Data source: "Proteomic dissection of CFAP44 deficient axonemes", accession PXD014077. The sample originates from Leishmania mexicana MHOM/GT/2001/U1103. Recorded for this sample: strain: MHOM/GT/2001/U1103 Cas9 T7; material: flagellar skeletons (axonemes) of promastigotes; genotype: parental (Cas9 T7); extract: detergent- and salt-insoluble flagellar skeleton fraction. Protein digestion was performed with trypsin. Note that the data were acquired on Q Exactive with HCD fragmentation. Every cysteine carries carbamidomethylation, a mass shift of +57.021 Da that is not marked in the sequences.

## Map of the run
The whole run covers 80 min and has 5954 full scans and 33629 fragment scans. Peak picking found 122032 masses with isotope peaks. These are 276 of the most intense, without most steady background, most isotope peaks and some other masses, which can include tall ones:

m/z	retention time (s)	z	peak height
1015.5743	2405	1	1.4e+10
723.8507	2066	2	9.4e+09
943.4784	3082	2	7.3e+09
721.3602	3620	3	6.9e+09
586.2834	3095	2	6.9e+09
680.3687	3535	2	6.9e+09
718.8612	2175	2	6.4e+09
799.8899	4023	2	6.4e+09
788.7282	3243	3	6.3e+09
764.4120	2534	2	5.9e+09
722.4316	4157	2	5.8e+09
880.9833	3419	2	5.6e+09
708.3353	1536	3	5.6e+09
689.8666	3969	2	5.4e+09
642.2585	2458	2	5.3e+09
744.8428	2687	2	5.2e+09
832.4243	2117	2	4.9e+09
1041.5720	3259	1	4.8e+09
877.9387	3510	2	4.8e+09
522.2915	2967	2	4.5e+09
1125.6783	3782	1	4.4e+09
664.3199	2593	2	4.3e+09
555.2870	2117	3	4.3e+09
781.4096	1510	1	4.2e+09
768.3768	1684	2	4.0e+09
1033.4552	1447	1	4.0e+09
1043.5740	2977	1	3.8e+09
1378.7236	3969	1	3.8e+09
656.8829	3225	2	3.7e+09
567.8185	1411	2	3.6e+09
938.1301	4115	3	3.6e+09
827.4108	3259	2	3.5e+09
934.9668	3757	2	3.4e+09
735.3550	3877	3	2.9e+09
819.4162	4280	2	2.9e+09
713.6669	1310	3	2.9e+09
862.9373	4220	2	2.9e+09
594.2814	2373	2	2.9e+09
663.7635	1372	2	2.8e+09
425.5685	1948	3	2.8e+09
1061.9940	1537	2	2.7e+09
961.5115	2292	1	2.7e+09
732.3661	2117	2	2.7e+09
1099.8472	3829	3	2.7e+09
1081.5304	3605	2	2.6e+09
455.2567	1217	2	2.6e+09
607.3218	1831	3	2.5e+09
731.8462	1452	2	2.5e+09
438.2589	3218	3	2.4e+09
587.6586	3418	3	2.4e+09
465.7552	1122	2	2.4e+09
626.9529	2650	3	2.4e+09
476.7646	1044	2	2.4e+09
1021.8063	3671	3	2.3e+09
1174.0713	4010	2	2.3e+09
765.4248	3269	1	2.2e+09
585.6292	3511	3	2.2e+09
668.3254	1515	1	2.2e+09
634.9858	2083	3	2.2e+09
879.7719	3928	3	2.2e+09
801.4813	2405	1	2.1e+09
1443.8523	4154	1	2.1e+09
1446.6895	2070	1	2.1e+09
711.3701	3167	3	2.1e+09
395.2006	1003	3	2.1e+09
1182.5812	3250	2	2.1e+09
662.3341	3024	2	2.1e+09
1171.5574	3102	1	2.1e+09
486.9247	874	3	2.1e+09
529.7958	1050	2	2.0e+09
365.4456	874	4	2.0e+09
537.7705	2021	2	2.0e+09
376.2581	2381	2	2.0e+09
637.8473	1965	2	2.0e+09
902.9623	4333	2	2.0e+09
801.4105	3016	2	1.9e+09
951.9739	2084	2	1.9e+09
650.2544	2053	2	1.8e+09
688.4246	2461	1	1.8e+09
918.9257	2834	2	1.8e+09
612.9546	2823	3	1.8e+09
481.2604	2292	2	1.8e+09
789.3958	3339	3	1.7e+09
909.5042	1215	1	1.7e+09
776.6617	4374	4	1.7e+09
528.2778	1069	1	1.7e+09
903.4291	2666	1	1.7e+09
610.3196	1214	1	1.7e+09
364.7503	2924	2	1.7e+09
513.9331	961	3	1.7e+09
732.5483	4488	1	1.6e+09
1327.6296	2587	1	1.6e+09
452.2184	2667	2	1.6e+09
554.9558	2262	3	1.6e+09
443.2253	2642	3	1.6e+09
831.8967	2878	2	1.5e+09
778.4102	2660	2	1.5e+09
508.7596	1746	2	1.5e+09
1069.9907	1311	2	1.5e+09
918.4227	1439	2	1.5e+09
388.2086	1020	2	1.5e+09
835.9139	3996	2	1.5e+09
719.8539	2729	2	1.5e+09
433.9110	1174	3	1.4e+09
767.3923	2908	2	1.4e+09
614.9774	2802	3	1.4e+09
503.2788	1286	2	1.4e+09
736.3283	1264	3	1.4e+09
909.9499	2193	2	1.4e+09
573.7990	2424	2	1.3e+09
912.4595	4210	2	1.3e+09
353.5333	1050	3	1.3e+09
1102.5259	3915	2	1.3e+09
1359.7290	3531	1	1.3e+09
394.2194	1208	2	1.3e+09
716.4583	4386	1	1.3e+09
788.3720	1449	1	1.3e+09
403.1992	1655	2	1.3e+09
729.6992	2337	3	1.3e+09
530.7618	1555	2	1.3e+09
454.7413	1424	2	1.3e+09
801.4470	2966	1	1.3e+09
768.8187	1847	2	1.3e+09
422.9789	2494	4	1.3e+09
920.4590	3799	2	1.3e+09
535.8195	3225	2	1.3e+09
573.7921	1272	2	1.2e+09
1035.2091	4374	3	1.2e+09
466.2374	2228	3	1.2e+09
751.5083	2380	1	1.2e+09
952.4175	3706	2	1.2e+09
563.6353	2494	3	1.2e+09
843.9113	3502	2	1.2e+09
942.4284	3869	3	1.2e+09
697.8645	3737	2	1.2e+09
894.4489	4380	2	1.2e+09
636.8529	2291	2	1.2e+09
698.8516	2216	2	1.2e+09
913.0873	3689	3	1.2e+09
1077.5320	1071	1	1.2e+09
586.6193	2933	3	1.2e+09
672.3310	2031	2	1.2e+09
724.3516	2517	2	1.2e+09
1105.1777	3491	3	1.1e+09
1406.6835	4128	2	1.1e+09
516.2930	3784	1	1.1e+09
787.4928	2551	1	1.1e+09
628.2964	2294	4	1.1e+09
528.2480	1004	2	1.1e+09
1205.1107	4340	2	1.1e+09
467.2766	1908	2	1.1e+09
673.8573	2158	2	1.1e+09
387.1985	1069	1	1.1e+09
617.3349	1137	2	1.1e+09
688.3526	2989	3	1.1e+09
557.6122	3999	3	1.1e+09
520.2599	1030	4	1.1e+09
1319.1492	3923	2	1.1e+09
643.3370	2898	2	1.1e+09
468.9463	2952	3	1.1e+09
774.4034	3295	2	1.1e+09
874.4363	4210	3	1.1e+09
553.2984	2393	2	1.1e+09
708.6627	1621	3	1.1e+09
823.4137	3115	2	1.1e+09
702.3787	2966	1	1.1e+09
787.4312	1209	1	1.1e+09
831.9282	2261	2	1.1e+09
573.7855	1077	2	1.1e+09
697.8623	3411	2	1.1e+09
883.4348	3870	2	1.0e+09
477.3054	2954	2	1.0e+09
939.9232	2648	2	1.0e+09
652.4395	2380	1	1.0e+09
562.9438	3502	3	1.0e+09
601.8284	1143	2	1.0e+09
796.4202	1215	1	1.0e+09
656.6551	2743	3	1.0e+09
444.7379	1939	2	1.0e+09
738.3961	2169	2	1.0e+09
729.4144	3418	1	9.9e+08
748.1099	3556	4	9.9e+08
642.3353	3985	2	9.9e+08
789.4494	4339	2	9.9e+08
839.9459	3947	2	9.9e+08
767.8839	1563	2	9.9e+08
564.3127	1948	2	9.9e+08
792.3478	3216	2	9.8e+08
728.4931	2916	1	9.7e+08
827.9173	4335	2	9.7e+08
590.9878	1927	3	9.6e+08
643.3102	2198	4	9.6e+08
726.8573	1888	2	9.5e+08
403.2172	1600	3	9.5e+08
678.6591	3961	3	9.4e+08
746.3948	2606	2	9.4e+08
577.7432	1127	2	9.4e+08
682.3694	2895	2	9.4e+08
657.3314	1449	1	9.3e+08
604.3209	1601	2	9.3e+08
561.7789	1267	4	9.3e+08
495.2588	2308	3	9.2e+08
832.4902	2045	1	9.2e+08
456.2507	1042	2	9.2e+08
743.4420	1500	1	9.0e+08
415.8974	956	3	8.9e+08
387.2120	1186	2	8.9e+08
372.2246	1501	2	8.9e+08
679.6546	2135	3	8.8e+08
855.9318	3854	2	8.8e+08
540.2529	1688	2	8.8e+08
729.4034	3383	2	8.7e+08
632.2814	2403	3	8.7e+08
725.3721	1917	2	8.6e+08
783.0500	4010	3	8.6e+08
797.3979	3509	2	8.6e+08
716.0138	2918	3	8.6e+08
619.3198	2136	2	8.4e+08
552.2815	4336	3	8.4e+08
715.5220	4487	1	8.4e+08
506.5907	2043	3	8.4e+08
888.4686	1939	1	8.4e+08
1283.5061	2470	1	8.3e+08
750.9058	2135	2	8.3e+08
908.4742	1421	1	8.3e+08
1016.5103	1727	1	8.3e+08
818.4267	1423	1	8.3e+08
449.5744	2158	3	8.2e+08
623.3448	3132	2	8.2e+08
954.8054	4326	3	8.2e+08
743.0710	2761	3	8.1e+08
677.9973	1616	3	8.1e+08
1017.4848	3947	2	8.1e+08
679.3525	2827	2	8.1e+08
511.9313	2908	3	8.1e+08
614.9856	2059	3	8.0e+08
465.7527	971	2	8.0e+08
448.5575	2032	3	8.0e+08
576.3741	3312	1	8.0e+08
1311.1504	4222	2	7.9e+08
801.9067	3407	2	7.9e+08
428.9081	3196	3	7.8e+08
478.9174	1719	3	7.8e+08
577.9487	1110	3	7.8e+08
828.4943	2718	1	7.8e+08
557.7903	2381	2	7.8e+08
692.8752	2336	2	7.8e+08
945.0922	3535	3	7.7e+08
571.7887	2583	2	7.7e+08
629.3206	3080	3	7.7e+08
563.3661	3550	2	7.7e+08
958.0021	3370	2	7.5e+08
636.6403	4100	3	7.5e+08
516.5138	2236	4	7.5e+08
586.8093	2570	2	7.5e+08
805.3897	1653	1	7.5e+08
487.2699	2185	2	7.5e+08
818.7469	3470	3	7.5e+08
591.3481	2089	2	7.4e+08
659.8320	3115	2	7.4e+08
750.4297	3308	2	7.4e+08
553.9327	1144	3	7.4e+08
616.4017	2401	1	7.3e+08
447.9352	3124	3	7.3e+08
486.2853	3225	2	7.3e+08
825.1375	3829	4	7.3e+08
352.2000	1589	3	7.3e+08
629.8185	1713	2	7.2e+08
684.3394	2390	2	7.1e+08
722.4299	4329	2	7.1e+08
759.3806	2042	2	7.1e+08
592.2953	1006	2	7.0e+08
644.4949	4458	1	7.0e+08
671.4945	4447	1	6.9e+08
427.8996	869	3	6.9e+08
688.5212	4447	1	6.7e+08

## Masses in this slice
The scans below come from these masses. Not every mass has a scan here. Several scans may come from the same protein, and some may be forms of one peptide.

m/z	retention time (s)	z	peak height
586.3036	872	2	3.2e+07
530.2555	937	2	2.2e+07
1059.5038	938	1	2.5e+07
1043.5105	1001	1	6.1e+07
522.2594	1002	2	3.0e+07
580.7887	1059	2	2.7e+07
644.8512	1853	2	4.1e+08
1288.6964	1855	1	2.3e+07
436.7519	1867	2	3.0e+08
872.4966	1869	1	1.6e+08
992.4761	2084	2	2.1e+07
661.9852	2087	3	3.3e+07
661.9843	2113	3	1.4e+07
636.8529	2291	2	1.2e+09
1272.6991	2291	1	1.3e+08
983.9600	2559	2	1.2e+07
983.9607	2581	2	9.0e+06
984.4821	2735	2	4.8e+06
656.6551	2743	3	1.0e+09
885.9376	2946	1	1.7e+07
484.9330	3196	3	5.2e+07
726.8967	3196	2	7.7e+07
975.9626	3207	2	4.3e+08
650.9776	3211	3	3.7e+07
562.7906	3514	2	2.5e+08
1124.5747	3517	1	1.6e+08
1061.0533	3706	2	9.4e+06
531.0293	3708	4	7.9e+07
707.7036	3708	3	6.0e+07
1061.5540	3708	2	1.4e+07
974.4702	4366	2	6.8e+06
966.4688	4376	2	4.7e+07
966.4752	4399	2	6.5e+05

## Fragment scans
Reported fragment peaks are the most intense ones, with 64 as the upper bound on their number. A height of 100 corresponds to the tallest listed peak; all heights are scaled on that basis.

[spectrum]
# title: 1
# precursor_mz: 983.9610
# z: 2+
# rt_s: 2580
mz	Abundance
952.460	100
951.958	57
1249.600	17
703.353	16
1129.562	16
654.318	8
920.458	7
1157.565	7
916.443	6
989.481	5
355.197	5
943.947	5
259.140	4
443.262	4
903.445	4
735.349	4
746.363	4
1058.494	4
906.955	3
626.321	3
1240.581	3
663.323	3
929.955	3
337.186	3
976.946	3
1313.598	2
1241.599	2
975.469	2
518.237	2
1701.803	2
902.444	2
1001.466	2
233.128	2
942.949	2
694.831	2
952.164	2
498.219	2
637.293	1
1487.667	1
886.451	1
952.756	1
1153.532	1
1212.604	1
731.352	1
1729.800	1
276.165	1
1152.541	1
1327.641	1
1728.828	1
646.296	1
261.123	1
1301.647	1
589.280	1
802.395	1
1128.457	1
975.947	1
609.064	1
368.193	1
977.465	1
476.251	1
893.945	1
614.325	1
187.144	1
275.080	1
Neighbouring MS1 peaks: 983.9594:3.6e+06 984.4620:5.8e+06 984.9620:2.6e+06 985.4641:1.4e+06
Leading candidate: (-17.03)-QGTLDRPYSGVM(+15.99)NCLTR (prob. 90%)
Explained peaks: 259.140 = y2-NH3; 276.165 = y2; 498.219 = b5; 518.237 = y9-H2O++; 626.321 = a6; 637.293 = b6-NH3; 646.296 = y5-NH3; 654.318 = b6; 663.323 = y5; 703.353 = y12-CH4SO++; 735.349 = y12++; 746.363 = y6-CH4SO; 902.444 = y8-CH4SO; 951.958 = parent-CH4SO++; 952.460 = parent-CH4SO++ isotope; 989.481 = y9-CH4SO; 1001.466 = b9; 1058.494 = b10; 1129.562 = a11; 1152.541 = y10-CH4SO; 1157.565 = b11; 1249.600 = y11-CH4SO; 1313.598 = y11

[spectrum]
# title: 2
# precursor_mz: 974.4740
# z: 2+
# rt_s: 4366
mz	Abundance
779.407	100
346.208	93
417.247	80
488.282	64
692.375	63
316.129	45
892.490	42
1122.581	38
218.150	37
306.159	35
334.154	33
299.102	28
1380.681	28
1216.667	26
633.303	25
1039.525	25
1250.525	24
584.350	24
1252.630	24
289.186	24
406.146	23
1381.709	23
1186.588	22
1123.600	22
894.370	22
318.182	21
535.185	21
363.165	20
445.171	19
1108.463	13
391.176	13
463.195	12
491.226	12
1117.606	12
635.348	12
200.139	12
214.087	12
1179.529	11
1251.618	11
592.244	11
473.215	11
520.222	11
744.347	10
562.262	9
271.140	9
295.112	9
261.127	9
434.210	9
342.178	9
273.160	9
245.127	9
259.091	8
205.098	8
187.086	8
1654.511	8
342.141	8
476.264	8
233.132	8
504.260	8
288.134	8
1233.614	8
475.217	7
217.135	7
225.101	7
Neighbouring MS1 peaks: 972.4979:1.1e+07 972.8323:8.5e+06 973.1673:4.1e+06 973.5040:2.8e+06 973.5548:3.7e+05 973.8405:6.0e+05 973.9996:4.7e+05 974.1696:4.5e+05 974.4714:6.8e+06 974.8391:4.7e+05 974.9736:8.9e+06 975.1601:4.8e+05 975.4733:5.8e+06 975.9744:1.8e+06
Leading candidate: LGFWEEFM(+15.99)ISGFAAGAAK (prob. 99%)
Explained peaks: 200.139 = y2-H2O; 205.098 = GF internal; 218.150 = y2; 233.132 = M(+15.99)I-CO internal; 259.091 = EE internal; 261.127 = M(+15.99)I internal; 271.140 = AAGA internal; 288.134 = WE-CO internal; 289.186 = y3; 295.112 = FM(+15.99) internal; 306.159 = FW-CO internal; 316.129 = WE internal; 318.182 = b3; 334.154 = FW internal; 346.208 = y4; 363.165 = SGFA internal; 391.176 = GFW internal; 417.247 = y5; 445.171 = WEE internal; 463.195 = FWE internal; 476.264 = a4; 488.282 = y6; 504.260 = b4; 520.222 = GFWE internal; 592.244 = FWEE internal; 633.303 = b5; 635.348 = y7; 692.375 = y8; 779.407 = y9; 892.490 = y10; 1039.525 = y11; 1186.588 = y12; 1380.681 = y14-CH4SO

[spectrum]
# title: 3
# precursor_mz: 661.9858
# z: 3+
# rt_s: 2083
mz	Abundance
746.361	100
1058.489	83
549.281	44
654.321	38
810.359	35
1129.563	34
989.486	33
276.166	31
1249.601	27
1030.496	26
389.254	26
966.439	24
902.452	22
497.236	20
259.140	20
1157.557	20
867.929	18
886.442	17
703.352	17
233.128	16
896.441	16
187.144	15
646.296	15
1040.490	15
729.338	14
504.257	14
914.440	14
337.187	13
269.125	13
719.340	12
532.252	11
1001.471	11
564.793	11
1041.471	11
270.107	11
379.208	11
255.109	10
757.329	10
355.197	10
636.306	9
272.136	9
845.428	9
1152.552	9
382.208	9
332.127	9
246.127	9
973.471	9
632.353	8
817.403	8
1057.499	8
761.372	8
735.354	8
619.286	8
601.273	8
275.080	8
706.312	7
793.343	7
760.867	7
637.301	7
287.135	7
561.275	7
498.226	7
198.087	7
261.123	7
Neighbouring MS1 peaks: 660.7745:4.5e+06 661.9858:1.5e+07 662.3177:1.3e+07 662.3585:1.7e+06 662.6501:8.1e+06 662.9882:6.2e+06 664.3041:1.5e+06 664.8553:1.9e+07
Leading candidate: QGTLDRPYSGVM(+15.99)NCLTR (prob. 90%)
Explained peaks: 233.128 = PY-CO internal; 259.140 = a3; 261.123 = PY internal; 269.125 = b3-H2O; 270.107 = b3-NH3; 272.136 = DR internal; 275.080 = NC internal; 276.166 = y2; 287.135 = b3; 382.208 = b4-H2O; 389.254 = y3; 497.236 = b5-H2O; 504.257 = RPYS internal; 532.252 = y4-NH3; 549.281 = y4; 646.296 = y5-NH3; 654.321 = b6-NH3; 703.352 = y12-CH4SO++; 735.354 = y12++; 746.361 = y6-CH4SO; 810.359 = y6; 845.428 = y7-CH4SO; 902.452 = y8-CH4SO; 914.440 = b8-NH3; 966.439 = y8; 989.486 = y9-CH4SO; 1001.471 = b9-NH3; 1057.499 = b10-H2O; 1058.489 = b10-NH3; 1152.552 = y10-CH4SO; 1157.557 = b11-NH3; 1249.601 = y11-CH4SO

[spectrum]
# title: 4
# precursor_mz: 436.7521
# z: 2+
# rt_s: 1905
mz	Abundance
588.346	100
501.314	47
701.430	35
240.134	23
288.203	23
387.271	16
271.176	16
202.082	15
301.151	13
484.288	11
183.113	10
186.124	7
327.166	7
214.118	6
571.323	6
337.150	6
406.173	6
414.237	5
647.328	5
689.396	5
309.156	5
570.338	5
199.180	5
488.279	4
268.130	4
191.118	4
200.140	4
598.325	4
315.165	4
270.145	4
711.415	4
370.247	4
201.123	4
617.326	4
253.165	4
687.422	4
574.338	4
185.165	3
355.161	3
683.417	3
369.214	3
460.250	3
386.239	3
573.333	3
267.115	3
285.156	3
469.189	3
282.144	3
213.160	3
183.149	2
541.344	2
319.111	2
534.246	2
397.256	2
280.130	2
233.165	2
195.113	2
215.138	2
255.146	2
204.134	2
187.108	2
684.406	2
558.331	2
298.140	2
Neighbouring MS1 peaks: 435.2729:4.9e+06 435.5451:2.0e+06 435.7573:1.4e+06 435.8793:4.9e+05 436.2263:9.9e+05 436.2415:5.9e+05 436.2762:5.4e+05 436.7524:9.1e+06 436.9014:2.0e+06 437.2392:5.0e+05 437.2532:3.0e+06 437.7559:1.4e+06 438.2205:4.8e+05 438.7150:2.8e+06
Leading candidate: GNLSNVIR (prob. 99%)
Explained peaks: 183.113 = LS-H2O internal; 185.165 = VI-CO internal; 186.124 = NV-CO internal; 201.123 = LS internal; 202.082 = SN internal; 213.160 = VI internal; 214.118 = NV internal; 268.130 = b3-NH3; 271.176 = y2-NH3; 285.156 = b3; 288.203 = y2; 301.151 = SNV internal; 315.165 = NLS internal; 355.161 = b4-NH3; 370.247 = y3-NH3; 387.271 = y3; 414.237 = LSNV internal; 484.288 = y4-NH3; 501.314 = y4; 570.338 = y5-H2O; 571.323 = y5-NH3; 588.346 = y5; 683.417 = y6-H2O; 684.406 = y6-NH3; 701.430 = y6

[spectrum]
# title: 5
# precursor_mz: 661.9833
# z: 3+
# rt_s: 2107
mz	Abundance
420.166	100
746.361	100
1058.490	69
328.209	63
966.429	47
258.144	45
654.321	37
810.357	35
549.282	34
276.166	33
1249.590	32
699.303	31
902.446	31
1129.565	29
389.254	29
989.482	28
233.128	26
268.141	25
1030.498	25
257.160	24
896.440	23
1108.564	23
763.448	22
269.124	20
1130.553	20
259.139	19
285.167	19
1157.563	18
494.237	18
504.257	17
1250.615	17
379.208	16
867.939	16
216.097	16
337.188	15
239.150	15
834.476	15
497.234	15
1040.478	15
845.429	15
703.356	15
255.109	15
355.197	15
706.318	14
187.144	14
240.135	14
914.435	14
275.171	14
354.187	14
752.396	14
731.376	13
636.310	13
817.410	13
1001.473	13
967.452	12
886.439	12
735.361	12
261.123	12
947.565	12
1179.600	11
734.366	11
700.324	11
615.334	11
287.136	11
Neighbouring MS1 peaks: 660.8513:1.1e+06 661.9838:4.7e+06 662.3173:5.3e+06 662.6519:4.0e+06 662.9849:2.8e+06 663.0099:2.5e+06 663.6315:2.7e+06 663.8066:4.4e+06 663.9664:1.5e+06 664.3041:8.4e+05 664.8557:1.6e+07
The same precursor as scan 3 and at about the same time. Shared peaks include that scan's b3, y2, y3, y4, y6 and y12++.
Leading candidate: QGTLDRPYSGVM(+15.99)NCLTR (prob. 90%)
Explained peaks: 259.139 = a3; 269.124 = b3-H2O; 276.166 = y2; 287.136 = b3; 389.254 = y3; 497.234 = b5-H2O; 504.257 = RPYS internal; 549.282 = y4; 654.321 = b6-NH3; 703.356 = y12-CH4SO++; 735.361 = y12++; 746.361 = y6-CH4SO; 810.357 = y6; 845.429 = y7-CH4SO; 914.435 = b8-NH3; 989.482 = y9-CH4SO; 1001.473 = b9-NH3; 1058.490 = b10-NH3; 1157.563 = b11-NH3

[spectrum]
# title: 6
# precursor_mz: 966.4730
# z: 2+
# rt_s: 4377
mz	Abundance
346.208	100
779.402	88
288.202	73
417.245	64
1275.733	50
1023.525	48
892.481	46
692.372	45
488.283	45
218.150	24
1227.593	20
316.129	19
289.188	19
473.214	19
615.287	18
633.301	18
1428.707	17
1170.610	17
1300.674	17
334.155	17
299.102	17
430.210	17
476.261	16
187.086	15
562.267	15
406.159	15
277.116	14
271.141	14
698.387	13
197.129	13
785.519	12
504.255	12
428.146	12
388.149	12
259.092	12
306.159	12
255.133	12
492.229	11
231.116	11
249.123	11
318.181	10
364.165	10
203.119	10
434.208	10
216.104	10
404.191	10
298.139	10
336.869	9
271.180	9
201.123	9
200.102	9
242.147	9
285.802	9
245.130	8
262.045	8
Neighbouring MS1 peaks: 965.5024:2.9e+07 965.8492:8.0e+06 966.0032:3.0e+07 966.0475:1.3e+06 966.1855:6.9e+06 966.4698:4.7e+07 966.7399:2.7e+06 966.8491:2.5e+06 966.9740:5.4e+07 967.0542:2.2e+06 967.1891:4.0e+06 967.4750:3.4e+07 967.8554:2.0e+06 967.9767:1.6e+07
Relative to scan 2, this peptide measures about 16.00 Da lighter. The peaks in common include scan 2's y2, y3, y4, y5, y6, y8, y9 and y10. Shifted by that mass: that scan's y11 to 1023.525.
Leading candidate: LGFWEEFMISGFAAGAAK (prob. 99%)
Explained peaks: 200.102 = AAG internal; 201.123 = y2-NH3; 218.150 = y2; 245.130 = MI internal; 249.123 = EF-CO internal; 259.092 = EE internal; 271.141 = AAGA internal; 277.116 = EF internal; 289.188 = y3; 306.159 = FW-CO internal; 316.129 = WE internal; 318.181 = b3; 334.155 = FW internal; 346.208 = y4; 388.149 = EEF-H2O internal; 406.159 = EEF internal; 417.245 = y5; 488.283 = y6; 504.255 = b4; 615.287 = b5-H2O; 633.301 = b5; 692.372 = y8; 779.402 = y9; 892.481 = y10; 1023.525 = y11

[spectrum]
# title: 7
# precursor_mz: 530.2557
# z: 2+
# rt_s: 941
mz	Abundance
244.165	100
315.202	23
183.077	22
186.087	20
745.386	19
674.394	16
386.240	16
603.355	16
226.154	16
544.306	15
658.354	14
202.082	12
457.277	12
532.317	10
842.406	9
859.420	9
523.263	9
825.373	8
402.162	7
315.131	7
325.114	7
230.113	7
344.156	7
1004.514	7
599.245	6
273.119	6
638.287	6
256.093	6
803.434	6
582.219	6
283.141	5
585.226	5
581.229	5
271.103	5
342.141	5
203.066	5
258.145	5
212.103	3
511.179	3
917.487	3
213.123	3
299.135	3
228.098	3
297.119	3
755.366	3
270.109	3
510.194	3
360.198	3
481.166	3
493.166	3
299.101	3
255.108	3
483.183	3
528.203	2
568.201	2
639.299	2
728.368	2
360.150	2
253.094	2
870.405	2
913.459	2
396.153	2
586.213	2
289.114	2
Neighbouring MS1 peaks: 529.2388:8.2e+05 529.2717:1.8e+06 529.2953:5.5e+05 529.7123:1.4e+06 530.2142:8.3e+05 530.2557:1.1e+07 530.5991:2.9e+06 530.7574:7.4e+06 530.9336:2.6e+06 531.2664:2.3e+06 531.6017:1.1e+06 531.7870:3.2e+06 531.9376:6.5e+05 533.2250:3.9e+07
Leading candidate: (+42.01)-SANSNSAAAPK (prob. 99%)
Explained peaks: 183.077 = b2-H2O; 186.087 = AN internal; 202.082 = NS internal; 212.103 = SAA-H2O internal; 226.154 = y2-H2O; 230.113 = SAA internal; 244.165 = y2; 255.108 = ANS-H2O internal; 271.103 = SNS-H2O internal; 273.119 = ANS internal; 289.114 = SNS internal; 297.119 = b3-H2O; 315.131 = b3; 315.202 = y3; 344.156 = NSAA internal; 360.150 = SNSA internal; 386.240 = y4; 402.162 = b4; 457.277 = y5; 544.306 = y6; 585.226 = b6-H2O; 586.213 = b6-NH3; 658.354 = y7; 745.386 = y8; 842.406 = y9-NH3; 859.420 = y9

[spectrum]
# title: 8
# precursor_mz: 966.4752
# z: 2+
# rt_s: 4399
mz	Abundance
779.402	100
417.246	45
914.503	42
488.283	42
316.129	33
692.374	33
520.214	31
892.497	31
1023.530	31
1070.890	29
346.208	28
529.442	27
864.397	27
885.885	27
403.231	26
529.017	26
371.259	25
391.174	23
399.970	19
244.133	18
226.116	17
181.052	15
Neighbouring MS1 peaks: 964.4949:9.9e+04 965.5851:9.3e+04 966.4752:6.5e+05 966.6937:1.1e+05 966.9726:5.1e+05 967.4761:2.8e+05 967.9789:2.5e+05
The same precursor as scan 6 and at about the same time. The peaks in common include that scan's y4, y5, y6, y8, y9, y10 and y11.
Leading candidate: LGFWEEFMISGFAAGAAK (prob. 90%)
Explained peaks: 316.129 = WE internal; 346.208 = y4; 391.174 = GFW internal; 417.246 = y5; 488.283 = y6; 692.374 = y8; 779.402 = y9; 892.497 = y10; 1023.530 = y11

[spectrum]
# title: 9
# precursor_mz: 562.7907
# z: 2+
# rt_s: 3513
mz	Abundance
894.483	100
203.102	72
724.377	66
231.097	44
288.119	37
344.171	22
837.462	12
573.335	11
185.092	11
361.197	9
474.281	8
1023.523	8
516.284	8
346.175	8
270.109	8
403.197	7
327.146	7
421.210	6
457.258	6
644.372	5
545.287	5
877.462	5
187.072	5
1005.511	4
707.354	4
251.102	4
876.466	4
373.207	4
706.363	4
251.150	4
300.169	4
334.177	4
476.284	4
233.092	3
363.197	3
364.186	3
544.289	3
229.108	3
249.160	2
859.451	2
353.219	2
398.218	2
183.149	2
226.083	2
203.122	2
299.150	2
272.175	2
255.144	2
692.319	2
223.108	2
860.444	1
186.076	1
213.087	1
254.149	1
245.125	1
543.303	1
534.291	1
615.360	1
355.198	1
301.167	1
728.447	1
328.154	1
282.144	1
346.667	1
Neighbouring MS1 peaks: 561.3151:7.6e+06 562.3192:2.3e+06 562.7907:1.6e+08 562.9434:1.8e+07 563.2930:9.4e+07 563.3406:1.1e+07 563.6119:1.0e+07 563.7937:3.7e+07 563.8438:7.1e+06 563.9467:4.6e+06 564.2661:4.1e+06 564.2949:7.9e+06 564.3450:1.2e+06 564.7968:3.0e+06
Leading candidate: TEGLYSLWR (prob. 99%)
Explained peaks: 187.072 = EG internal; 203.102 = a2; 213.087 = b2-H2O; 223.108 = YS-CO internal; 231.097 = b2; 233.092 = YS-H2O internal; 251.102 = YS internal; 270.109 = b3-H2O; 272.175 = LW-CO internal; 288.119 = b3; 300.169 = LW internal; 334.177 = GLY internal; 344.171 = y2-NH3; 346.175 = LYS-H2O internal; 361.197 = y2; 364.186 = LYS internal; 421.210 = GLYS internal; 457.258 = y3-NH3; 474.281 = y3; 543.303 = y4-H2O; 544.289 = y4-NH3; 706.363 = y5-H2O; 707.354 = y5-NH3; 724.377 = y5; 837.462 = y6; 876.466 = y7-H2O; 877.462 = y7-NH3; 894.483 = y7; 1005.511 = y8-H2O; 1023.523 = y8
Looks chimeric with: LHFFM(+15.99)M(+15.99)GFAPLTSR (3+), giving 251.150 = b2; 363.197 = y3; 398.218 = b3; 476.284 = y4; 545.287 = b4; 573.335 = y5; 644.372 = y6; 692.319 = b5

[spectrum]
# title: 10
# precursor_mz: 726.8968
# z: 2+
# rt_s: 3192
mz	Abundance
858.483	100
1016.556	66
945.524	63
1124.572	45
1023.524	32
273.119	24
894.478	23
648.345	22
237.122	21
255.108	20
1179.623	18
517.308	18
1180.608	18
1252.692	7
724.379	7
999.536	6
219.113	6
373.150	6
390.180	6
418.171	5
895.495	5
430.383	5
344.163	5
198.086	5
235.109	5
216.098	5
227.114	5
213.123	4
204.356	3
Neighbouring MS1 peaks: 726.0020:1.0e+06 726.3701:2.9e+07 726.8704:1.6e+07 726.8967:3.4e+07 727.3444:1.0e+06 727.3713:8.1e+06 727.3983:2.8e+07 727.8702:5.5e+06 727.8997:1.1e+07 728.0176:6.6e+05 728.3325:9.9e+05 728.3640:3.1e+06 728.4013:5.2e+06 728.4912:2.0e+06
Against scan 9, this peptide measures about 328.21 Da heavier. Shared peaks include scan 9's y5, y7 and y8.
Leading candidate: TVKTEGLYSLWR (prob. 90%)
Explained peaks: 724.379 = y5; 894.478 = y7; 1023.524 = y8; 1124.572 = y9; 1252.692 = y10
Looks chimeric with: GNTYASPIMSIAAR (2+), giving 273.119 = b3; 517.308 = y5; 648.345 = y6; 858.483 = y8; 945.524 = y9; 1016.556 = y10; 1179.623 = y11

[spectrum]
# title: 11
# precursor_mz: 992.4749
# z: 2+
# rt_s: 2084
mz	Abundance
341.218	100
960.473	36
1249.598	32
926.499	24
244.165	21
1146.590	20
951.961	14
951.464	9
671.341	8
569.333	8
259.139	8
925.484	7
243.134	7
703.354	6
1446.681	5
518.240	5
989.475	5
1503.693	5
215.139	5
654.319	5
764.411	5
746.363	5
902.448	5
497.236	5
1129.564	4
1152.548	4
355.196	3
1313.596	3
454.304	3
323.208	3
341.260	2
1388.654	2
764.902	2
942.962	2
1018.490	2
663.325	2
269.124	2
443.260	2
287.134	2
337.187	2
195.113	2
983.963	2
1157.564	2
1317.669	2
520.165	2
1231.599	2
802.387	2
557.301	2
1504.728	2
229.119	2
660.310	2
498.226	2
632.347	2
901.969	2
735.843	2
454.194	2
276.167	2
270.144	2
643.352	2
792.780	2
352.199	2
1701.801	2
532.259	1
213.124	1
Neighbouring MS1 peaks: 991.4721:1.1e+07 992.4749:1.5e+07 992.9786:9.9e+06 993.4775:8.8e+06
Against scan 1, this peptide measures about 17.03 Da heavier. The peaks in common include scan 1's y2, y5 and y11. Shifted by that mass: that scan's b6 to 671.341, b9 to 1018.490.
Leading candidate: QGTLDRPYSGVM(+15.99)NCLTR (prob. 90%)
Explained peaks: 259.139 = a3; 269.124 = b3-H2O; 276.167 = y2; 287.134 = b3; 497.236 = b5-H2O; 498.226 = b5-NH3; 518.240 = y9-H2O++; 532.259 = y4-NH3; 643.352 = a6; 654.319 = b6-NH3; 663.325 = y5; 671.341 = b6; 746.363 = y6-CH4SO; 902.448 = y8-CH4SO; 960.473 = parent-CH4SO++; 983.963 = parent-NH3++; 989.475 = y9-CH4SO; 1018.490 = b9; 1152.548 = y10-CH4SO; 1157.564 = b11-NH3; 1249.598 = y11-CH4SO; 1313.596 = y11

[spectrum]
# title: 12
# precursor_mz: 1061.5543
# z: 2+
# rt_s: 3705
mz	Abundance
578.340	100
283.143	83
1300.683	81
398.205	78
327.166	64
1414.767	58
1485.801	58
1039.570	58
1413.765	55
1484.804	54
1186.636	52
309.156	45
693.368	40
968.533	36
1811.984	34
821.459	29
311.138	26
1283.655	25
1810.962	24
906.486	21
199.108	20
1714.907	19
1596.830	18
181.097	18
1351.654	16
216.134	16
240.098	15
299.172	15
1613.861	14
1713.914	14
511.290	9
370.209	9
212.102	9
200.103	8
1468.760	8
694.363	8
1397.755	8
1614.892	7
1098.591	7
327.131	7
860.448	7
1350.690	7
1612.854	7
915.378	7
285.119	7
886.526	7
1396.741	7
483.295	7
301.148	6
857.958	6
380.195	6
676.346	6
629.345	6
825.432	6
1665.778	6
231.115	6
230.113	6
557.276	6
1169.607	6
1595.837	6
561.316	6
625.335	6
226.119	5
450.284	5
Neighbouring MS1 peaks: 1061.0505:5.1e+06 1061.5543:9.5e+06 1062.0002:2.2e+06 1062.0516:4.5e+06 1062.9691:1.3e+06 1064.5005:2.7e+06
Leading candidate: YFPTQALNFAFKDQFKR isolated at M+1 (prob. 99%)
Explained peaks: 181.097 = PT-H2O internal; 199.108 = PT internal; 200.103 = QA internal; 212.102 = TQ-H2O internal; 230.113 = TQ internal; 283.143 = a2; 299.172 = ALN internal; 301.148 = TQA internal; 309.156 = PTQ-H2O internal; 311.138 = b2; 327.166 = PTQ internal; 380.195 = a3; 398.205 = PTQA internal; 450.284 = y3; 511.290 = PTQAL internal; 561.316 = y4-NH3; 578.340 = y4; 625.335 = PTQALN internal; 676.346 = y5-NH3; 693.368 = y5; 821.459 = y6; 968.533 = y7; 1039.570 = y8; 1169.607 = y9-NH3; 1186.636 = y9; 1283.655 = y10-NH3; 1300.683 = y10; 1396.741 = y11-NH3; 1397.755 = y11-NH3 isotope; 1413.765 = y11; 1414.767 = y11 isotope; 1484.804 = y12; 1485.801 = y12 isotope; 1595.837 = y13-NH3; 1596.830 = y13-NH3 isotope; 1612.854 = y13; 1613.861 = y13 isotope; 1713.914 = y14; 1714.907 = y14 isotope; 1810.962 = y15

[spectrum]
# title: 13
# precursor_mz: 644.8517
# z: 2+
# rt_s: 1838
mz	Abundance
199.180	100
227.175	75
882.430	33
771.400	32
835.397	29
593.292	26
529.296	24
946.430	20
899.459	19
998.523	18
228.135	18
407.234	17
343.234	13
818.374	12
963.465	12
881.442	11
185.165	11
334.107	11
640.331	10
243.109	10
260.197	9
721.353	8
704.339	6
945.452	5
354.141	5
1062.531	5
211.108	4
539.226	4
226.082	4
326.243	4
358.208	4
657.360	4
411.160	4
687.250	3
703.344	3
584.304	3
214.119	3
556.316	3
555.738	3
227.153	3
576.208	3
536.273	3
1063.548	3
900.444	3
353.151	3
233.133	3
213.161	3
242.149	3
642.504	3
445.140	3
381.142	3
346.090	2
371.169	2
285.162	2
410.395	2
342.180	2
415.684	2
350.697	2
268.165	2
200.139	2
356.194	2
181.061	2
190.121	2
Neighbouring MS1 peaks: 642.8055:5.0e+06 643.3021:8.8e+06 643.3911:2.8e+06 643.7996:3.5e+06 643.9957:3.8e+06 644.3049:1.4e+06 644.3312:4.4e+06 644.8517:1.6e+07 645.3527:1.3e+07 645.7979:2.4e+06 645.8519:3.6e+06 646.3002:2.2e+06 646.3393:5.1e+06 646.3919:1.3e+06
Leading candidate: LLVQNQGEM(+15.99)IK (prob. 99%)
Explained peaks: 185.165 = LV-CO internal; 199.180 = a2; 200.139 = VQ-CO internal; 213.161 = LV internal; 227.175 = b2; 228.135 = VQ internal; 243.109 = QN internal; 260.197 = y2; 326.243 = b3; 334.107 = GEM(+15.99) internal; 342.180 = VQN internal; 343.234 = y3-CH4SO; 371.169 = QNQ internal; 407.234 = y3; 529.296 = y5-CH4SO; 536.273 = y4; 593.292 = y5; 657.360 = y6-CH4SO; 703.344 = y6-H2O; 704.339 = y6-NH3; 721.353 = y6; 771.400 = y7-CH4SO; 818.374 = y7-NH3; 835.397 = y7; 899.459 = y8-CH4SO; 945.452 = y8-H2O; 946.430 = y8-NH3; 963.465 = y8; 998.523 = y9-CH4SO; 1062.531 = y9

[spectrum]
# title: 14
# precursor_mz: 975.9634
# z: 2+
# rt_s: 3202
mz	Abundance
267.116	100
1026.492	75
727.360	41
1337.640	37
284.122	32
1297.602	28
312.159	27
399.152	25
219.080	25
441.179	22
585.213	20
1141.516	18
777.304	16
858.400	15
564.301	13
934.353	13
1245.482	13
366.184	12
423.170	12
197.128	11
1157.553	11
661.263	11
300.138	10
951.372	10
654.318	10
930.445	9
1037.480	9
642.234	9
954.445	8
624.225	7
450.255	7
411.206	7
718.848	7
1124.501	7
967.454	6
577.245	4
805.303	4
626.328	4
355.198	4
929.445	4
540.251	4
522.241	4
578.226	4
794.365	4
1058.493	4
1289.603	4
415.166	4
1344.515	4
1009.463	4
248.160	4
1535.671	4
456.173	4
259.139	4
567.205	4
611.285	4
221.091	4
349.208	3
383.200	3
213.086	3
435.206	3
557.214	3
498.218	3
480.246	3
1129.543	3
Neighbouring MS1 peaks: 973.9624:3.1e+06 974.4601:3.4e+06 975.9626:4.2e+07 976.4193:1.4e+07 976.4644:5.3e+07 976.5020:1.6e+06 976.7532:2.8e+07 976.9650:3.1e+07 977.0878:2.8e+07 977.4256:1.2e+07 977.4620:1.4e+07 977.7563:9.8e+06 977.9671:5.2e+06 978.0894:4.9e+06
Relative to scan 1, this peptide measures about 16.00 Da lighter. The peaks in common include scan 1's b5, b6, b10 and b11. Moved by the same mass, divided by the ion's charge: that scan's y11 to 1297.602, y12++ to 727.360.
Leading candidate: (-17.03)-QGTLDRPYSGVMNCLTR (prob. 90%)
Explained peaks: 259.139 = y2-NH3; 355.198 = a4; 383.200 = b4; 498.218 = b5; 626.328 = a6; 654.318 = b6; 718.848 = y12-NH3++; 727.360 = y12++; 794.365 = y6; 967.454 = parent-NH3++; 1037.480 = y9; 1058.493 = b10; 1157.553 = b11; 1297.602 = y11

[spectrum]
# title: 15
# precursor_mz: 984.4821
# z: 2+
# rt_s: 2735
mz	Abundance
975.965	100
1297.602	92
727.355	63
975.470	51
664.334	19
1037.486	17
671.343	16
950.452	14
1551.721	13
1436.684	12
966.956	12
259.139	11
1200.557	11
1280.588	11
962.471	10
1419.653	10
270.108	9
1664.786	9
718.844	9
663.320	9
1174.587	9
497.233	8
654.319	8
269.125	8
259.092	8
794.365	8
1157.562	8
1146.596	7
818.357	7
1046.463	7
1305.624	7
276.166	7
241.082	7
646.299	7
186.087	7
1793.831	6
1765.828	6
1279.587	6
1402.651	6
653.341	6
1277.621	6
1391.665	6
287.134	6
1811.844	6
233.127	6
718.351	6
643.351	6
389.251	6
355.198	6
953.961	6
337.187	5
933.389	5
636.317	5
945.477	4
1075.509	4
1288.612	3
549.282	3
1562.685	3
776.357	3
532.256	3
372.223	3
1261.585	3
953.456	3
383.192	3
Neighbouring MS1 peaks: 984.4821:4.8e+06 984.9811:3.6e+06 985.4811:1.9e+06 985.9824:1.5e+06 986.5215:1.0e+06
Against scan 5, the neutral mass is about 15.98 Da lighter. Shared peaks include that scan's b3, y2, y3 and y4. Shifted by that mass, divided by the ion's charge: that scan's y6 to 794.365, y12++ to 727.355.
Leading candidate: QGTLDRPYSGVMNCLTR (prob. 90%)
Explained peaks: 186.087 = b2; 259.139 = a3; 269.125 = b3-H2O; 270.108 = b3-NH3; 276.166 = y2; 287.134 = b3; 372.223 = y3-NH3; 383.192 = b4-NH3; 389.251 = y3; 497.233 = b5-H2O; 532.256 = y4-NH3; 549.282 = y4; 643.351 = a6; 646.299 = y5-NH3; 653.341 = b6-H2O; 654.319 = b6-NH3; 663.320 = y5; 671.343 = b6; 718.351 = y12-H2O++; 718.844 = y12-NH3++; 727.355 = y12++; 776.357 = y6-H2O; 794.365 = y6; 950.452 = y8; 975.470 = parent-H2O++; 975.965 = parent-NH3++; 1037.486 = y9; 1075.509 = b10; 1146.596 = a11; 1157.562 = b11-NH3; 1174.587 = b11; 1200.557 = y10; 1279.587 = y11-H2O; 1280.588 = y11-NH3; 1288.612 = b12-NH3; 1297.602 = y11; 1305.624 = b12; 1391.665 = a13; 1402.651 = b13-NH3; 1419.653 = b13; 1436.684 = y12-NH3; 1551.721 = y13-NH3; 1562.685 = b14-NH3; 1664.786 = y14-NH3; 1765.828 = y15-NH3; 1793.831 = b16

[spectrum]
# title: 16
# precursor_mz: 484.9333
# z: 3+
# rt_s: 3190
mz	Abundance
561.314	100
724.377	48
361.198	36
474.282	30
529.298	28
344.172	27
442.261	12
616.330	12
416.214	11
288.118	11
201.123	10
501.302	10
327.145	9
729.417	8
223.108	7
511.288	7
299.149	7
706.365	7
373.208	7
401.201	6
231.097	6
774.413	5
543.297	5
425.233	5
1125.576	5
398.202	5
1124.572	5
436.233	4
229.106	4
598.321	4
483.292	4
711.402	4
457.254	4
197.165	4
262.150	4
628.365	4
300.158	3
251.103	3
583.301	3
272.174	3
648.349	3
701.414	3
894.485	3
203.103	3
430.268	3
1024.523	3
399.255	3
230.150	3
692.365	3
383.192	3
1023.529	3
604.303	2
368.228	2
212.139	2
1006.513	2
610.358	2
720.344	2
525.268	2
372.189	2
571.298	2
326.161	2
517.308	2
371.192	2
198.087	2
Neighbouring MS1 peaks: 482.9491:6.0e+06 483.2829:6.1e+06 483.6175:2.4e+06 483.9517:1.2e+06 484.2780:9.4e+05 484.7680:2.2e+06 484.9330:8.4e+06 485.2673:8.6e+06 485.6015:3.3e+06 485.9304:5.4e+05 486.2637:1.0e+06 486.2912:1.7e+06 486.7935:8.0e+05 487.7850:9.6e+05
The same neutral mass as scan 10, in a different charge state and at about the same time. Recurring here: scan 10's y5, y7, y8 and y9.
Leading candidate: TVKTEGLYSLWR (prob. 99%)
Explained peaks: 201.123 = b2; 203.103 = TE-CO internal; 212.139 = KT-H2O internal; 223.108 = YS-CO internal; 230.150 = KT internal; 231.097 = TE internal; 251.103 = YS internal; 288.118 = TEG internal; 300.158 = b6-NH3++; 344.172 = y2-NH3; 361.198 = y2; 401.201 = TEGL internal; 416.214 = KTEG internal; 430.268 = b4; 457.254 = y3-NH3; 474.282 = y3; 561.314 = y4; 598.321 = b6-H2O; 616.330 = b6; 701.414 = a7; 706.365 = y5-H2O; 711.402 = b7-H2O; 724.377 = y5; 729.417 = b7; 894.485 = y7; 1023.529 = y8; 1024.523 = y8 isotope; 1124.572 = y9; 1125.576 = y9 isotope

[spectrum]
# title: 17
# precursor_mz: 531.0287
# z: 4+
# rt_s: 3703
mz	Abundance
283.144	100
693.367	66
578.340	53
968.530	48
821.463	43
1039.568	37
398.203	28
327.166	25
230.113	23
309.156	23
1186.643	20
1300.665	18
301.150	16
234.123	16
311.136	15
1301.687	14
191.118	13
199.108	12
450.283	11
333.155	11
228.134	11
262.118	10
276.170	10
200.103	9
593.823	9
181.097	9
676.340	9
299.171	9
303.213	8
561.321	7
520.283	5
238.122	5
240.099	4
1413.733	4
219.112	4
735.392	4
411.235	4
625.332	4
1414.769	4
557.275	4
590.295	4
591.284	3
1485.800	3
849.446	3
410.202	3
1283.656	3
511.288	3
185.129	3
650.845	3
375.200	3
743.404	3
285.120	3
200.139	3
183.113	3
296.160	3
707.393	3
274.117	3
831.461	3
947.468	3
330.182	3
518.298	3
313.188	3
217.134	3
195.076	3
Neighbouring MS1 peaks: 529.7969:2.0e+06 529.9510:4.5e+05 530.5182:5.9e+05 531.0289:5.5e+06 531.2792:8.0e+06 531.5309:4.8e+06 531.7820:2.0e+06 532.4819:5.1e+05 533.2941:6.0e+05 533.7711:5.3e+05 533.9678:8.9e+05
Leading candidate: YFPTQALNFAFKDQFKR (prob. 99%)
Explained peaks: 181.097 = PT-H2O internal; 185.129 = AL internal; 191.118 = FA-CO internal; 199.108 = PT internal; 200.103 = QA internal; 200.139 = LN-CO internal; 217.134 = y3-NH3++; 219.112 = FA internal; 228.134 = LN internal; 230.113 = TQ internal; 234.123 = NF-CO internal; 262.118 = NF internal; 276.170 = FK internal; 283.144 = a2; 299.171 = ALN internal; 301.150 = TQA internal; 303.213 = y2; 309.156 = PTQ-H2O internal; 311.136 = b2; 313.188 = QAL internal; 327.166 = PTQ internal; 333.155 = NFA internal; 375.200 = LNF internal; 398.203 = PTQA internal; 411.235 = y6++; 450.283 = y3; 511.288 = y8-H2O++; 520.283 = y8++; 561.321 = y4-NH3; 578.340 = y4; 593.823 = y9++; 625.332 = PTQALN internal; 650.845 = y10++; 676.340 = y5-NH3; 693.367 = y5; 707.393 = y11++; 821.463 = y6; 968.530 = y7; 1039.568 = y8; 1186.643 = y9; 1283.656 = y10-NH3

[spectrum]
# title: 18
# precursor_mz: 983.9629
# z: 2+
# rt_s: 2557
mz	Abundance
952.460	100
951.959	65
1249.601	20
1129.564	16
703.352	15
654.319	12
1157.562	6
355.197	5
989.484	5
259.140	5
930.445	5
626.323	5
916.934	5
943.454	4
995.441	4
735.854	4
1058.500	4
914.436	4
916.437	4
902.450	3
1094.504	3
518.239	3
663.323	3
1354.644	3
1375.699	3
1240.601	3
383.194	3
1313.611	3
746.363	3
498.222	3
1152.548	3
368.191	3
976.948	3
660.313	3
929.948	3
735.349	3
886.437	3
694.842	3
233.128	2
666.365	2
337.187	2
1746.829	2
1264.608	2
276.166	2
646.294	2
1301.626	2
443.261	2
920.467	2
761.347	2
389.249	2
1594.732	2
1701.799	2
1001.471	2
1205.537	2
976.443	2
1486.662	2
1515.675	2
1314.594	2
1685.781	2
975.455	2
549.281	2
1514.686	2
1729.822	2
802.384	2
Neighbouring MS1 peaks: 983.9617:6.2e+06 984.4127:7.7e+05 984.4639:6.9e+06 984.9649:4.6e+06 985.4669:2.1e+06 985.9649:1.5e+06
The same precursor as scan 1 and at about the same time. The peaks in common include that scan's b6, b9, b10, b11, y2, y5, y11 and y12++.
Leading candidate: (-17.03)-QGTLDRPYSGVM(+15.99)NCLTR (prob. 90%)
Explained peaks: 259.140 = y2-NH3; 276.166 = y2; 355.197 = a4; 383.194 = b4; 389.249 = y3; 498.222 = b5; 518.239 = y9-H2O++; 549.281 = y4; 626.323 = a6; 646.294 = y5-NH3; 654.319 = b6; 663.323 = y5; 703.352 = y12-CH4SO++; 735.349 = y12++; 735.854 = y12++ isotope; 746.363 = y6-CH4SO; 886.437 = a8; 902.450 = y8-CH4SO; 914.436 = b8; 951.959 = parent-CH4SO++; 952.460 = parent-CH4SO++ isotope; 975.455 = parent-NH3++; 989.484 = y9-CH4SO; 1001.471 = b9; 1058.500 = b10; 1129.564 = a11; 1152.548 = y10-CH4SO; 1157.562 = b11; 1240.601 = b12-CH4SO; 1249.601 = y11-CH4SO; 1313.611 = y11; 1354.644 = b13-CH4SO

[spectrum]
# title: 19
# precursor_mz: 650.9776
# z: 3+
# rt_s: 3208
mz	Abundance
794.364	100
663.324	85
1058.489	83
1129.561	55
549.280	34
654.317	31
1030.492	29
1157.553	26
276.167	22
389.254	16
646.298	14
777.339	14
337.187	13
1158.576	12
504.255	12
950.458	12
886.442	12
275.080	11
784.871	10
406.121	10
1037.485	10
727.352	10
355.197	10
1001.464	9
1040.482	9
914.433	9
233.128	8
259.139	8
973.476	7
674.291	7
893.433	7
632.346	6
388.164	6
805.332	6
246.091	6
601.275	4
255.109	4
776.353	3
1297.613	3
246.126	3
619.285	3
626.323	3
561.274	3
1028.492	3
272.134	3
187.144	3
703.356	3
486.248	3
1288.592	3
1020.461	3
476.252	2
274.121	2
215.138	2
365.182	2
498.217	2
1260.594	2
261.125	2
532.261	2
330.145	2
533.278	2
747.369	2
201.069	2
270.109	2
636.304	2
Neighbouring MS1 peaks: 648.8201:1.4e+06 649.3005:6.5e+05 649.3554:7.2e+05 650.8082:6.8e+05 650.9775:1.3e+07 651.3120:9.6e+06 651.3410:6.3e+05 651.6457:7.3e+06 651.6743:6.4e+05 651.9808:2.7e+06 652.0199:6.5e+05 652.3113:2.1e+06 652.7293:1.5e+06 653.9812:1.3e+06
Same neutral mass as scan 14, at another charge and at about the same time. Shared peaks include scan 14's b5, b6, b10, b11, y6, y9, y11 and y12++.
Leading candidate: (-17.03)-QGTLDRPYSGVMNCLTR (prob. 99%)
Explained peaks: 187.144 = TL-CO internal; 215.138 = TL internal; 233.128 = PY-CO internal; 246.091 = MN internal; 246.126 = CL-CO internal; 259.139 = y2-NH3; 261.125 = PY internal; 270.109 = b3; 272.134 = DR internal; 274.121 = CL internal; 275.080 = NC internal; 276.167 = y2; 365.182 = b4-H2O; 388.164 = NCL internal; 389.254 = y3; 406.121 = MNC internal; 498.217 = b5; 504.255 = RPYS internal; 532.261 = y4-NH3; 549.280 = y4; 561.274 = y14+++; 626.323 = a6; 636.304 = b6-H2O; 646.298 = y5-NH3; 654.317 = b6; 663.324 = y5; 727.352 = y12++; 776.353 = y6-H2O; 777.339 = y6-NH3; 784.871 = y13++; 794.364 = y6; 886.442 = a8; 893.433 = y7; 914.433 = b8; 950.458 = y8; 973.476 = a9; 1001.464 = b9; 1020.461 = y9-NH3; 1030.492 = a10; 1037.485 = y9; 1040.482 = b10-H2O; 1058.489 = b10; 1129.561 = a11; 1157.553 = b11; 1288.592 = b12; 1297.613 = y11

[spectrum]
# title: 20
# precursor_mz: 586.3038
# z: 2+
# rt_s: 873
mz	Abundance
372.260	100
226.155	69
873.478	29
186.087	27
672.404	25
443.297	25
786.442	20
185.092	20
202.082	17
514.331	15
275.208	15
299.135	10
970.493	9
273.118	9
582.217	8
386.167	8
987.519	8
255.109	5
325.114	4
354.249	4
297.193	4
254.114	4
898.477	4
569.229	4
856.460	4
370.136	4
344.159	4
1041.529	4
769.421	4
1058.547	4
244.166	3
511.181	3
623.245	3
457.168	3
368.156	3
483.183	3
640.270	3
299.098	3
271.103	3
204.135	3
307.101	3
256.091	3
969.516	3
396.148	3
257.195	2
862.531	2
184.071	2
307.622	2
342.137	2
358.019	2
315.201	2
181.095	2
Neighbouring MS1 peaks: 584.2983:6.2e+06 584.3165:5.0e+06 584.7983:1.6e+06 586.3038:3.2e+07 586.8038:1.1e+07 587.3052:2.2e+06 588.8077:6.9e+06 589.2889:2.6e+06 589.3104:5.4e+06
Leading candidate: (+42.01)-AANSNSAAAPKK (prob. 90%)
Explained peaks: 184.071 = NS-H2O internal; 185.092 = b2; 186.087 = AN internal; 202.082 = NS internal; 226.155 = PK internal; 255.109 = ANS-H2O internal; 257.195 = y2-H2O; 273.118 = ANS internal; 275.208 = y2; 297.193 = APK internal; 299.135 = b3; 344.159 = NSAA internal; 354.249 = y3-H2O; 368.156 = b4-H2O; 372.260 = y3; 386.167 = b4; 443.297 = y4; 483.183 = b5-NH3; 514.331 = y5; 569.229 = b6-H2O; 640.270 = b7-H2O; 672.404 = y7; 769.421 = y8-NH3; 786.442 = y8; 856.460 = y9-NH3; 873.478 = y9; 969.516 = y10-H2O; 970.493 = y10-NH3; 987.519 = y10; 1041.529 = y11-NH3; 1058.547 = y11

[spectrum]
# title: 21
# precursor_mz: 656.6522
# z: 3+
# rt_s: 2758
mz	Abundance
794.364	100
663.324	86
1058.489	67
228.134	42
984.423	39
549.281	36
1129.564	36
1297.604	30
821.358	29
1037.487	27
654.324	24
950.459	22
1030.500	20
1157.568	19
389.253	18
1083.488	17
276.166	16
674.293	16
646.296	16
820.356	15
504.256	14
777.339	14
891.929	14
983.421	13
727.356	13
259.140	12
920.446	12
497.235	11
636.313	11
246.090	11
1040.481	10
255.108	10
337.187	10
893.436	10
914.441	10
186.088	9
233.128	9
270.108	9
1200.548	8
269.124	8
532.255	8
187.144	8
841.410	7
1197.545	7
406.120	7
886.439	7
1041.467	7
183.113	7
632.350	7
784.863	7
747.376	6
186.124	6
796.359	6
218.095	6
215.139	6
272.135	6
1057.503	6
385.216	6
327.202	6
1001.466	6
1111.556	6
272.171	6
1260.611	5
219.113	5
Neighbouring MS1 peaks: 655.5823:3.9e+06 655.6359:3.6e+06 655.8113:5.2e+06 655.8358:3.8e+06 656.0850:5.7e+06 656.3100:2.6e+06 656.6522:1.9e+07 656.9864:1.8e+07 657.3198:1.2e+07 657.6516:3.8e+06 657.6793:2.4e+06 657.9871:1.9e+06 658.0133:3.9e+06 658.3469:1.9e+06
Same neutral mass as scan 15, in a different charge state and at about the same time. Recurring here: scan 15's y4, y5, y6, y8, y9, y10, y11 and y12++.
Leading candidate: QGTLDRPYSGVMNCLTR (prob. 99%)
Explained peaks: 186.088 = b2; 186.124 = y3-H2O++; 187.144 = TL-CO internal; 215.139 = TL internal; 218.095 = MN-CO internal; 246.090 = MN internal; 259.140 = a3; 269.124 = b3-H2O; 270.108 = b3-NH3; 272.135 = DR internal; 276.166 = y2; 389.253 = y3; 406.120 = MNC internal; 497.235 = b5-H2O; 504.256 = RPYS internal; 532.255 = y4-NH3; 549.281 = y4; 646.296 = y5-NH3; 654.324 = b6-NH3; 663.324 = y5; 727.356 = y12++; 777.339 = y6-NH3; 784.863 = y13++; 794.364 = y6; 841.410 = y14++; 891.929 = y15++; 893.436 = y7; 914.441 = b8-NH3; 920.446 = y16++; 950.459 = y8; 1001.466 = b9-NH3; 1037.487 = y9; 1057.503 = b10-H2O; 1058.489 = b10-NH3; 1157.568 = b11-NH3; 1200.548 = y10; 1297.604 = y11

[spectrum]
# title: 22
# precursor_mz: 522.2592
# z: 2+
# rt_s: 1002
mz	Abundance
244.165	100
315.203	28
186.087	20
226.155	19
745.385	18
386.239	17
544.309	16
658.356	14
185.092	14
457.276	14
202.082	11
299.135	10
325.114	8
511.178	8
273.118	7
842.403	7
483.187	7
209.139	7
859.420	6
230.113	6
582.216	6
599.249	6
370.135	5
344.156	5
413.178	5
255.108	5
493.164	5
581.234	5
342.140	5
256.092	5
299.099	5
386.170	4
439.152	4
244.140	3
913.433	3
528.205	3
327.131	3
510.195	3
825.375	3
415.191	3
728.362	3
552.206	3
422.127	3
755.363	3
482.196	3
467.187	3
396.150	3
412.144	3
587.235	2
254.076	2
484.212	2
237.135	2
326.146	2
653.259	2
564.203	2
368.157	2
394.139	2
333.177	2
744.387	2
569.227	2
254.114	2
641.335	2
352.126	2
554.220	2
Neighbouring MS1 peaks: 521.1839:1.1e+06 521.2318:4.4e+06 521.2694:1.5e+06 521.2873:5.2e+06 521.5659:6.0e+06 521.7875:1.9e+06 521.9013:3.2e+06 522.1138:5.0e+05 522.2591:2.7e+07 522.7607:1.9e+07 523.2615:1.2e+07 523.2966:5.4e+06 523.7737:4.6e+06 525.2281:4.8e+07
Against scan 20, the neutral mass is about 128.09 Da lighter. Shared peaks include that scan's b2, b3 and b4. Shifted by that mass: scan 20's y3 to 244.165 (y2 here), y4 to 315.203 (y3 here), y5 to 386.239 (y4 here), y7 to 544.309 (y6 here), y8 to 658.356 (y7 here).
Leading candidate: (+42.01)-AANSNSAAAPK (prob. 99%)
Explained peaks: 185.092 = b2; 186.087 = AN internal; 202.082 = NS internal; 226.155 = y2-H2O; 230.113 = SAA internal; 244.165 = y2; 255.108 = ANS-H2O internal; 273.118 = ANS internal; 299.135 = b3; 315.203 = y3; 344.156 = NSAA internal; 368.157 = b4-H2O; 386.170 = b4; 386.239 = y4; 457.276 = y5; 482.196 = b5-H2O; 483.187 = b5-NH3; 544.309 = y6; 569.227 = b6-H2O; 587.235 = b6; 658.356 = y7; 728.362 = y8-NH3; 745.385 = y8; 842.403 = y9-NH3; 859.420 = y9; 913.433 = y10-NH3

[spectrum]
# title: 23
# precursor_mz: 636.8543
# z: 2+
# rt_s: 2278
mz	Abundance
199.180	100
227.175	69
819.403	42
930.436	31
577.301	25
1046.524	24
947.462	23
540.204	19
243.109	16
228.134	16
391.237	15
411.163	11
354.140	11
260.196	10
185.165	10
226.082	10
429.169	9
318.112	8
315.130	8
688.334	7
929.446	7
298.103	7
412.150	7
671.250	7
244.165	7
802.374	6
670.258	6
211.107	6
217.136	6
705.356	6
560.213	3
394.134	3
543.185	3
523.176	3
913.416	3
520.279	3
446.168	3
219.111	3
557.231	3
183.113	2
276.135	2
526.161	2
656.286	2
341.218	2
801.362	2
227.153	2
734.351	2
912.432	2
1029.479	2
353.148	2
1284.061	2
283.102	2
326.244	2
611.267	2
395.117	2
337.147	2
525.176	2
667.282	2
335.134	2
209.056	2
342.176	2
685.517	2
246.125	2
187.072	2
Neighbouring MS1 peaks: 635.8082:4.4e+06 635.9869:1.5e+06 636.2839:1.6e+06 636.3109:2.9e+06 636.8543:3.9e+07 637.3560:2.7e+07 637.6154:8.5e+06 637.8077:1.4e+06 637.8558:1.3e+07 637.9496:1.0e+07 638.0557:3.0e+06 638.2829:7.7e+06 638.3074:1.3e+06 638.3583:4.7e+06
Against scan 13, this peptide measures about 15.99 Da lighter. Recurring here: scan 13's b2, b3 and y2. Shifted by that mass: scan 13's y3 to 391.237, y4 to 520.279, y5 to 577.301, y6 to 705.356, y7 to 819.403.
Leading candidate: LLVQNQGEMIK (prob. 99%)
Explained peaks: 187.072 = GE internal; 199.180 = a2; 227.175 = b2; 228.134 = VQ internal; 243.109 = QN internal; 260.196 = y2; 315.130 = QGE internal; 318.112 = GEM internal; 326.244 = b3; 341.218 = LVQ internal; 342.176 = VQN internal; 391.237 = y3; 429.169 = NQGE internal; 446.168 = QGEM internal; 520.279 = y4; 577.301 = y5; 688.334 = y6-NH3; 705.356 = y6; 802.374 = y7-NH3; 819.403 = y7; 929.446 = y8-H2O; 930.436 = y8-NH3; 947.462 = y8; 1046.524 = y9

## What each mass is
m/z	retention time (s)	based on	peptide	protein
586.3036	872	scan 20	(+42.01)-AANSNSAAAPKK	ADP/ATP translocase (E9ARX1)
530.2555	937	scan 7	(+42.01)-SANSNSAAAPK	a variant or close relative of ADP/ATP translocase (E9ARX1)
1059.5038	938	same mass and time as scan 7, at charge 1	(+42.01)-SANSNSAAAPK	a variant or close relative of ADP/ATP translocase (E9ARX1)
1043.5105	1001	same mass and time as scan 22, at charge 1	(+42.01)-AANSNSAAAPK	ADP/ATP translocase (E9ARX1)
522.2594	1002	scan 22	(+42.01)-AANSNSAAAPK	ADP/ATP translocase (E9ARX1)
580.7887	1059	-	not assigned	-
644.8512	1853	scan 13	LLVQNQGEM(+15.99)IK	ADP/ATP translocase (E9ARX1)
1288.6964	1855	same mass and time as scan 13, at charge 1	LLVQNQGEM(+15.99)IK	ADP/ATP translocase (E9ARX1)
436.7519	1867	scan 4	GNLSNVIR	ADP/ATP translocase (E9ARX1)
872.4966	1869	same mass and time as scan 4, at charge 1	GNLSNVIR	ADP/ATP translocase (E9ARX1)
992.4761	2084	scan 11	QGTLDRPYSGVM(+15.99)NCLTR	ADP/ATP translocase (E9ARX1)
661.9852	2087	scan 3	QGTLDRPYSGVM(+15.99)NCLTR	ADP/ATP translocase (E9ARX1)
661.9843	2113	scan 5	QGTLDRPYSGVM(+15.99)NCLTR	ADP/ATP translocase (E9ARX1)
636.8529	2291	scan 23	LLVQNQGEMIK	ADP/ATP translocase (E9ARX1)
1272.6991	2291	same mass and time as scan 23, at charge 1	LLVQNQGEMIK	ADP/ATP translocase (E9ARX1)
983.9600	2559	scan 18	(-17.03)-QGTLDRPYSGVM(+15.99)NCLTR	ADP/ATP translocase (E9ARX1)
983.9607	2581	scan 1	(-17.03)-QGTLDRPYSGVM(+15.99)NCLTR	ADP/ATP translocase (E9ARX1)
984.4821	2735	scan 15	QGTLDRPYSGVMNCLTR	ADP/ATP translocase (E9ARX1)
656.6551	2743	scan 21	QGTLDRPYSGVMNCLTR	ADP/ATP translocase (E9ARX1)
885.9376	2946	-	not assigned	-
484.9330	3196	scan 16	TVKTEGLYSLWR	ADP/ATP translocase (E9ARX1)
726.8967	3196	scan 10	TVKTEGLYSLWR	ADP/ATP translocase (E9ARX1)
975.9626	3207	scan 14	(-17.03)-QGTLDRPYSGVMNCLTR	ADP/ATP translocase (E9ARX1)
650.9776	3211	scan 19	(-17.03)-QGTLDRPYSGVMNCLTR	ADP/ATP translocase (E9ARX1)
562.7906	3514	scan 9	TEGLYSLWR	ADP/ATP translocase (E9ARX1)
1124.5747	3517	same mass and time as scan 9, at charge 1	TEGLYSLWR	ADP/ATP translocase (E9ARX1)
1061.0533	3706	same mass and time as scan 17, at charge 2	YFPTQALNFAFKDQFKR	ADP/ATP translocase (E9ARX1)
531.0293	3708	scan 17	YFPTQALNFAFKDQFKR	ADP/ATP translocase (E9ARX1)
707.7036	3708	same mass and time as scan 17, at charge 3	YFPTQALNFAFKDQFKR	ADP/ATP translocase (E9ARX1)
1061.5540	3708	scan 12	YFPTQALNFAFKDQFKR isolated at M+1	ADP/ATP translocase (E9ARX1)
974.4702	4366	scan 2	LGFWEEFM(+15.99)ISGFAAGAAK	ADP/ATP translocase (E9ARX1)
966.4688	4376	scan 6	LGFWEEFMISGFAAGAAK	ADP/ATP translocase (E9ARX1)
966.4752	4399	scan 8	LGFWEEFMISGFAAGAAK	ADP/ATP translocase (E9ARX1)

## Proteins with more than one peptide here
- Scans 1, 2, 3, 4, 5, 6, 7, 8, 9, 10, 11, 12, 13, 14, 15, 16, 17, 18, 19, 20, 21, 22 and 23: 10 peptides of ADP/ATP translocase (LMXM_19_0200, E9ARX1) or of its close relatives.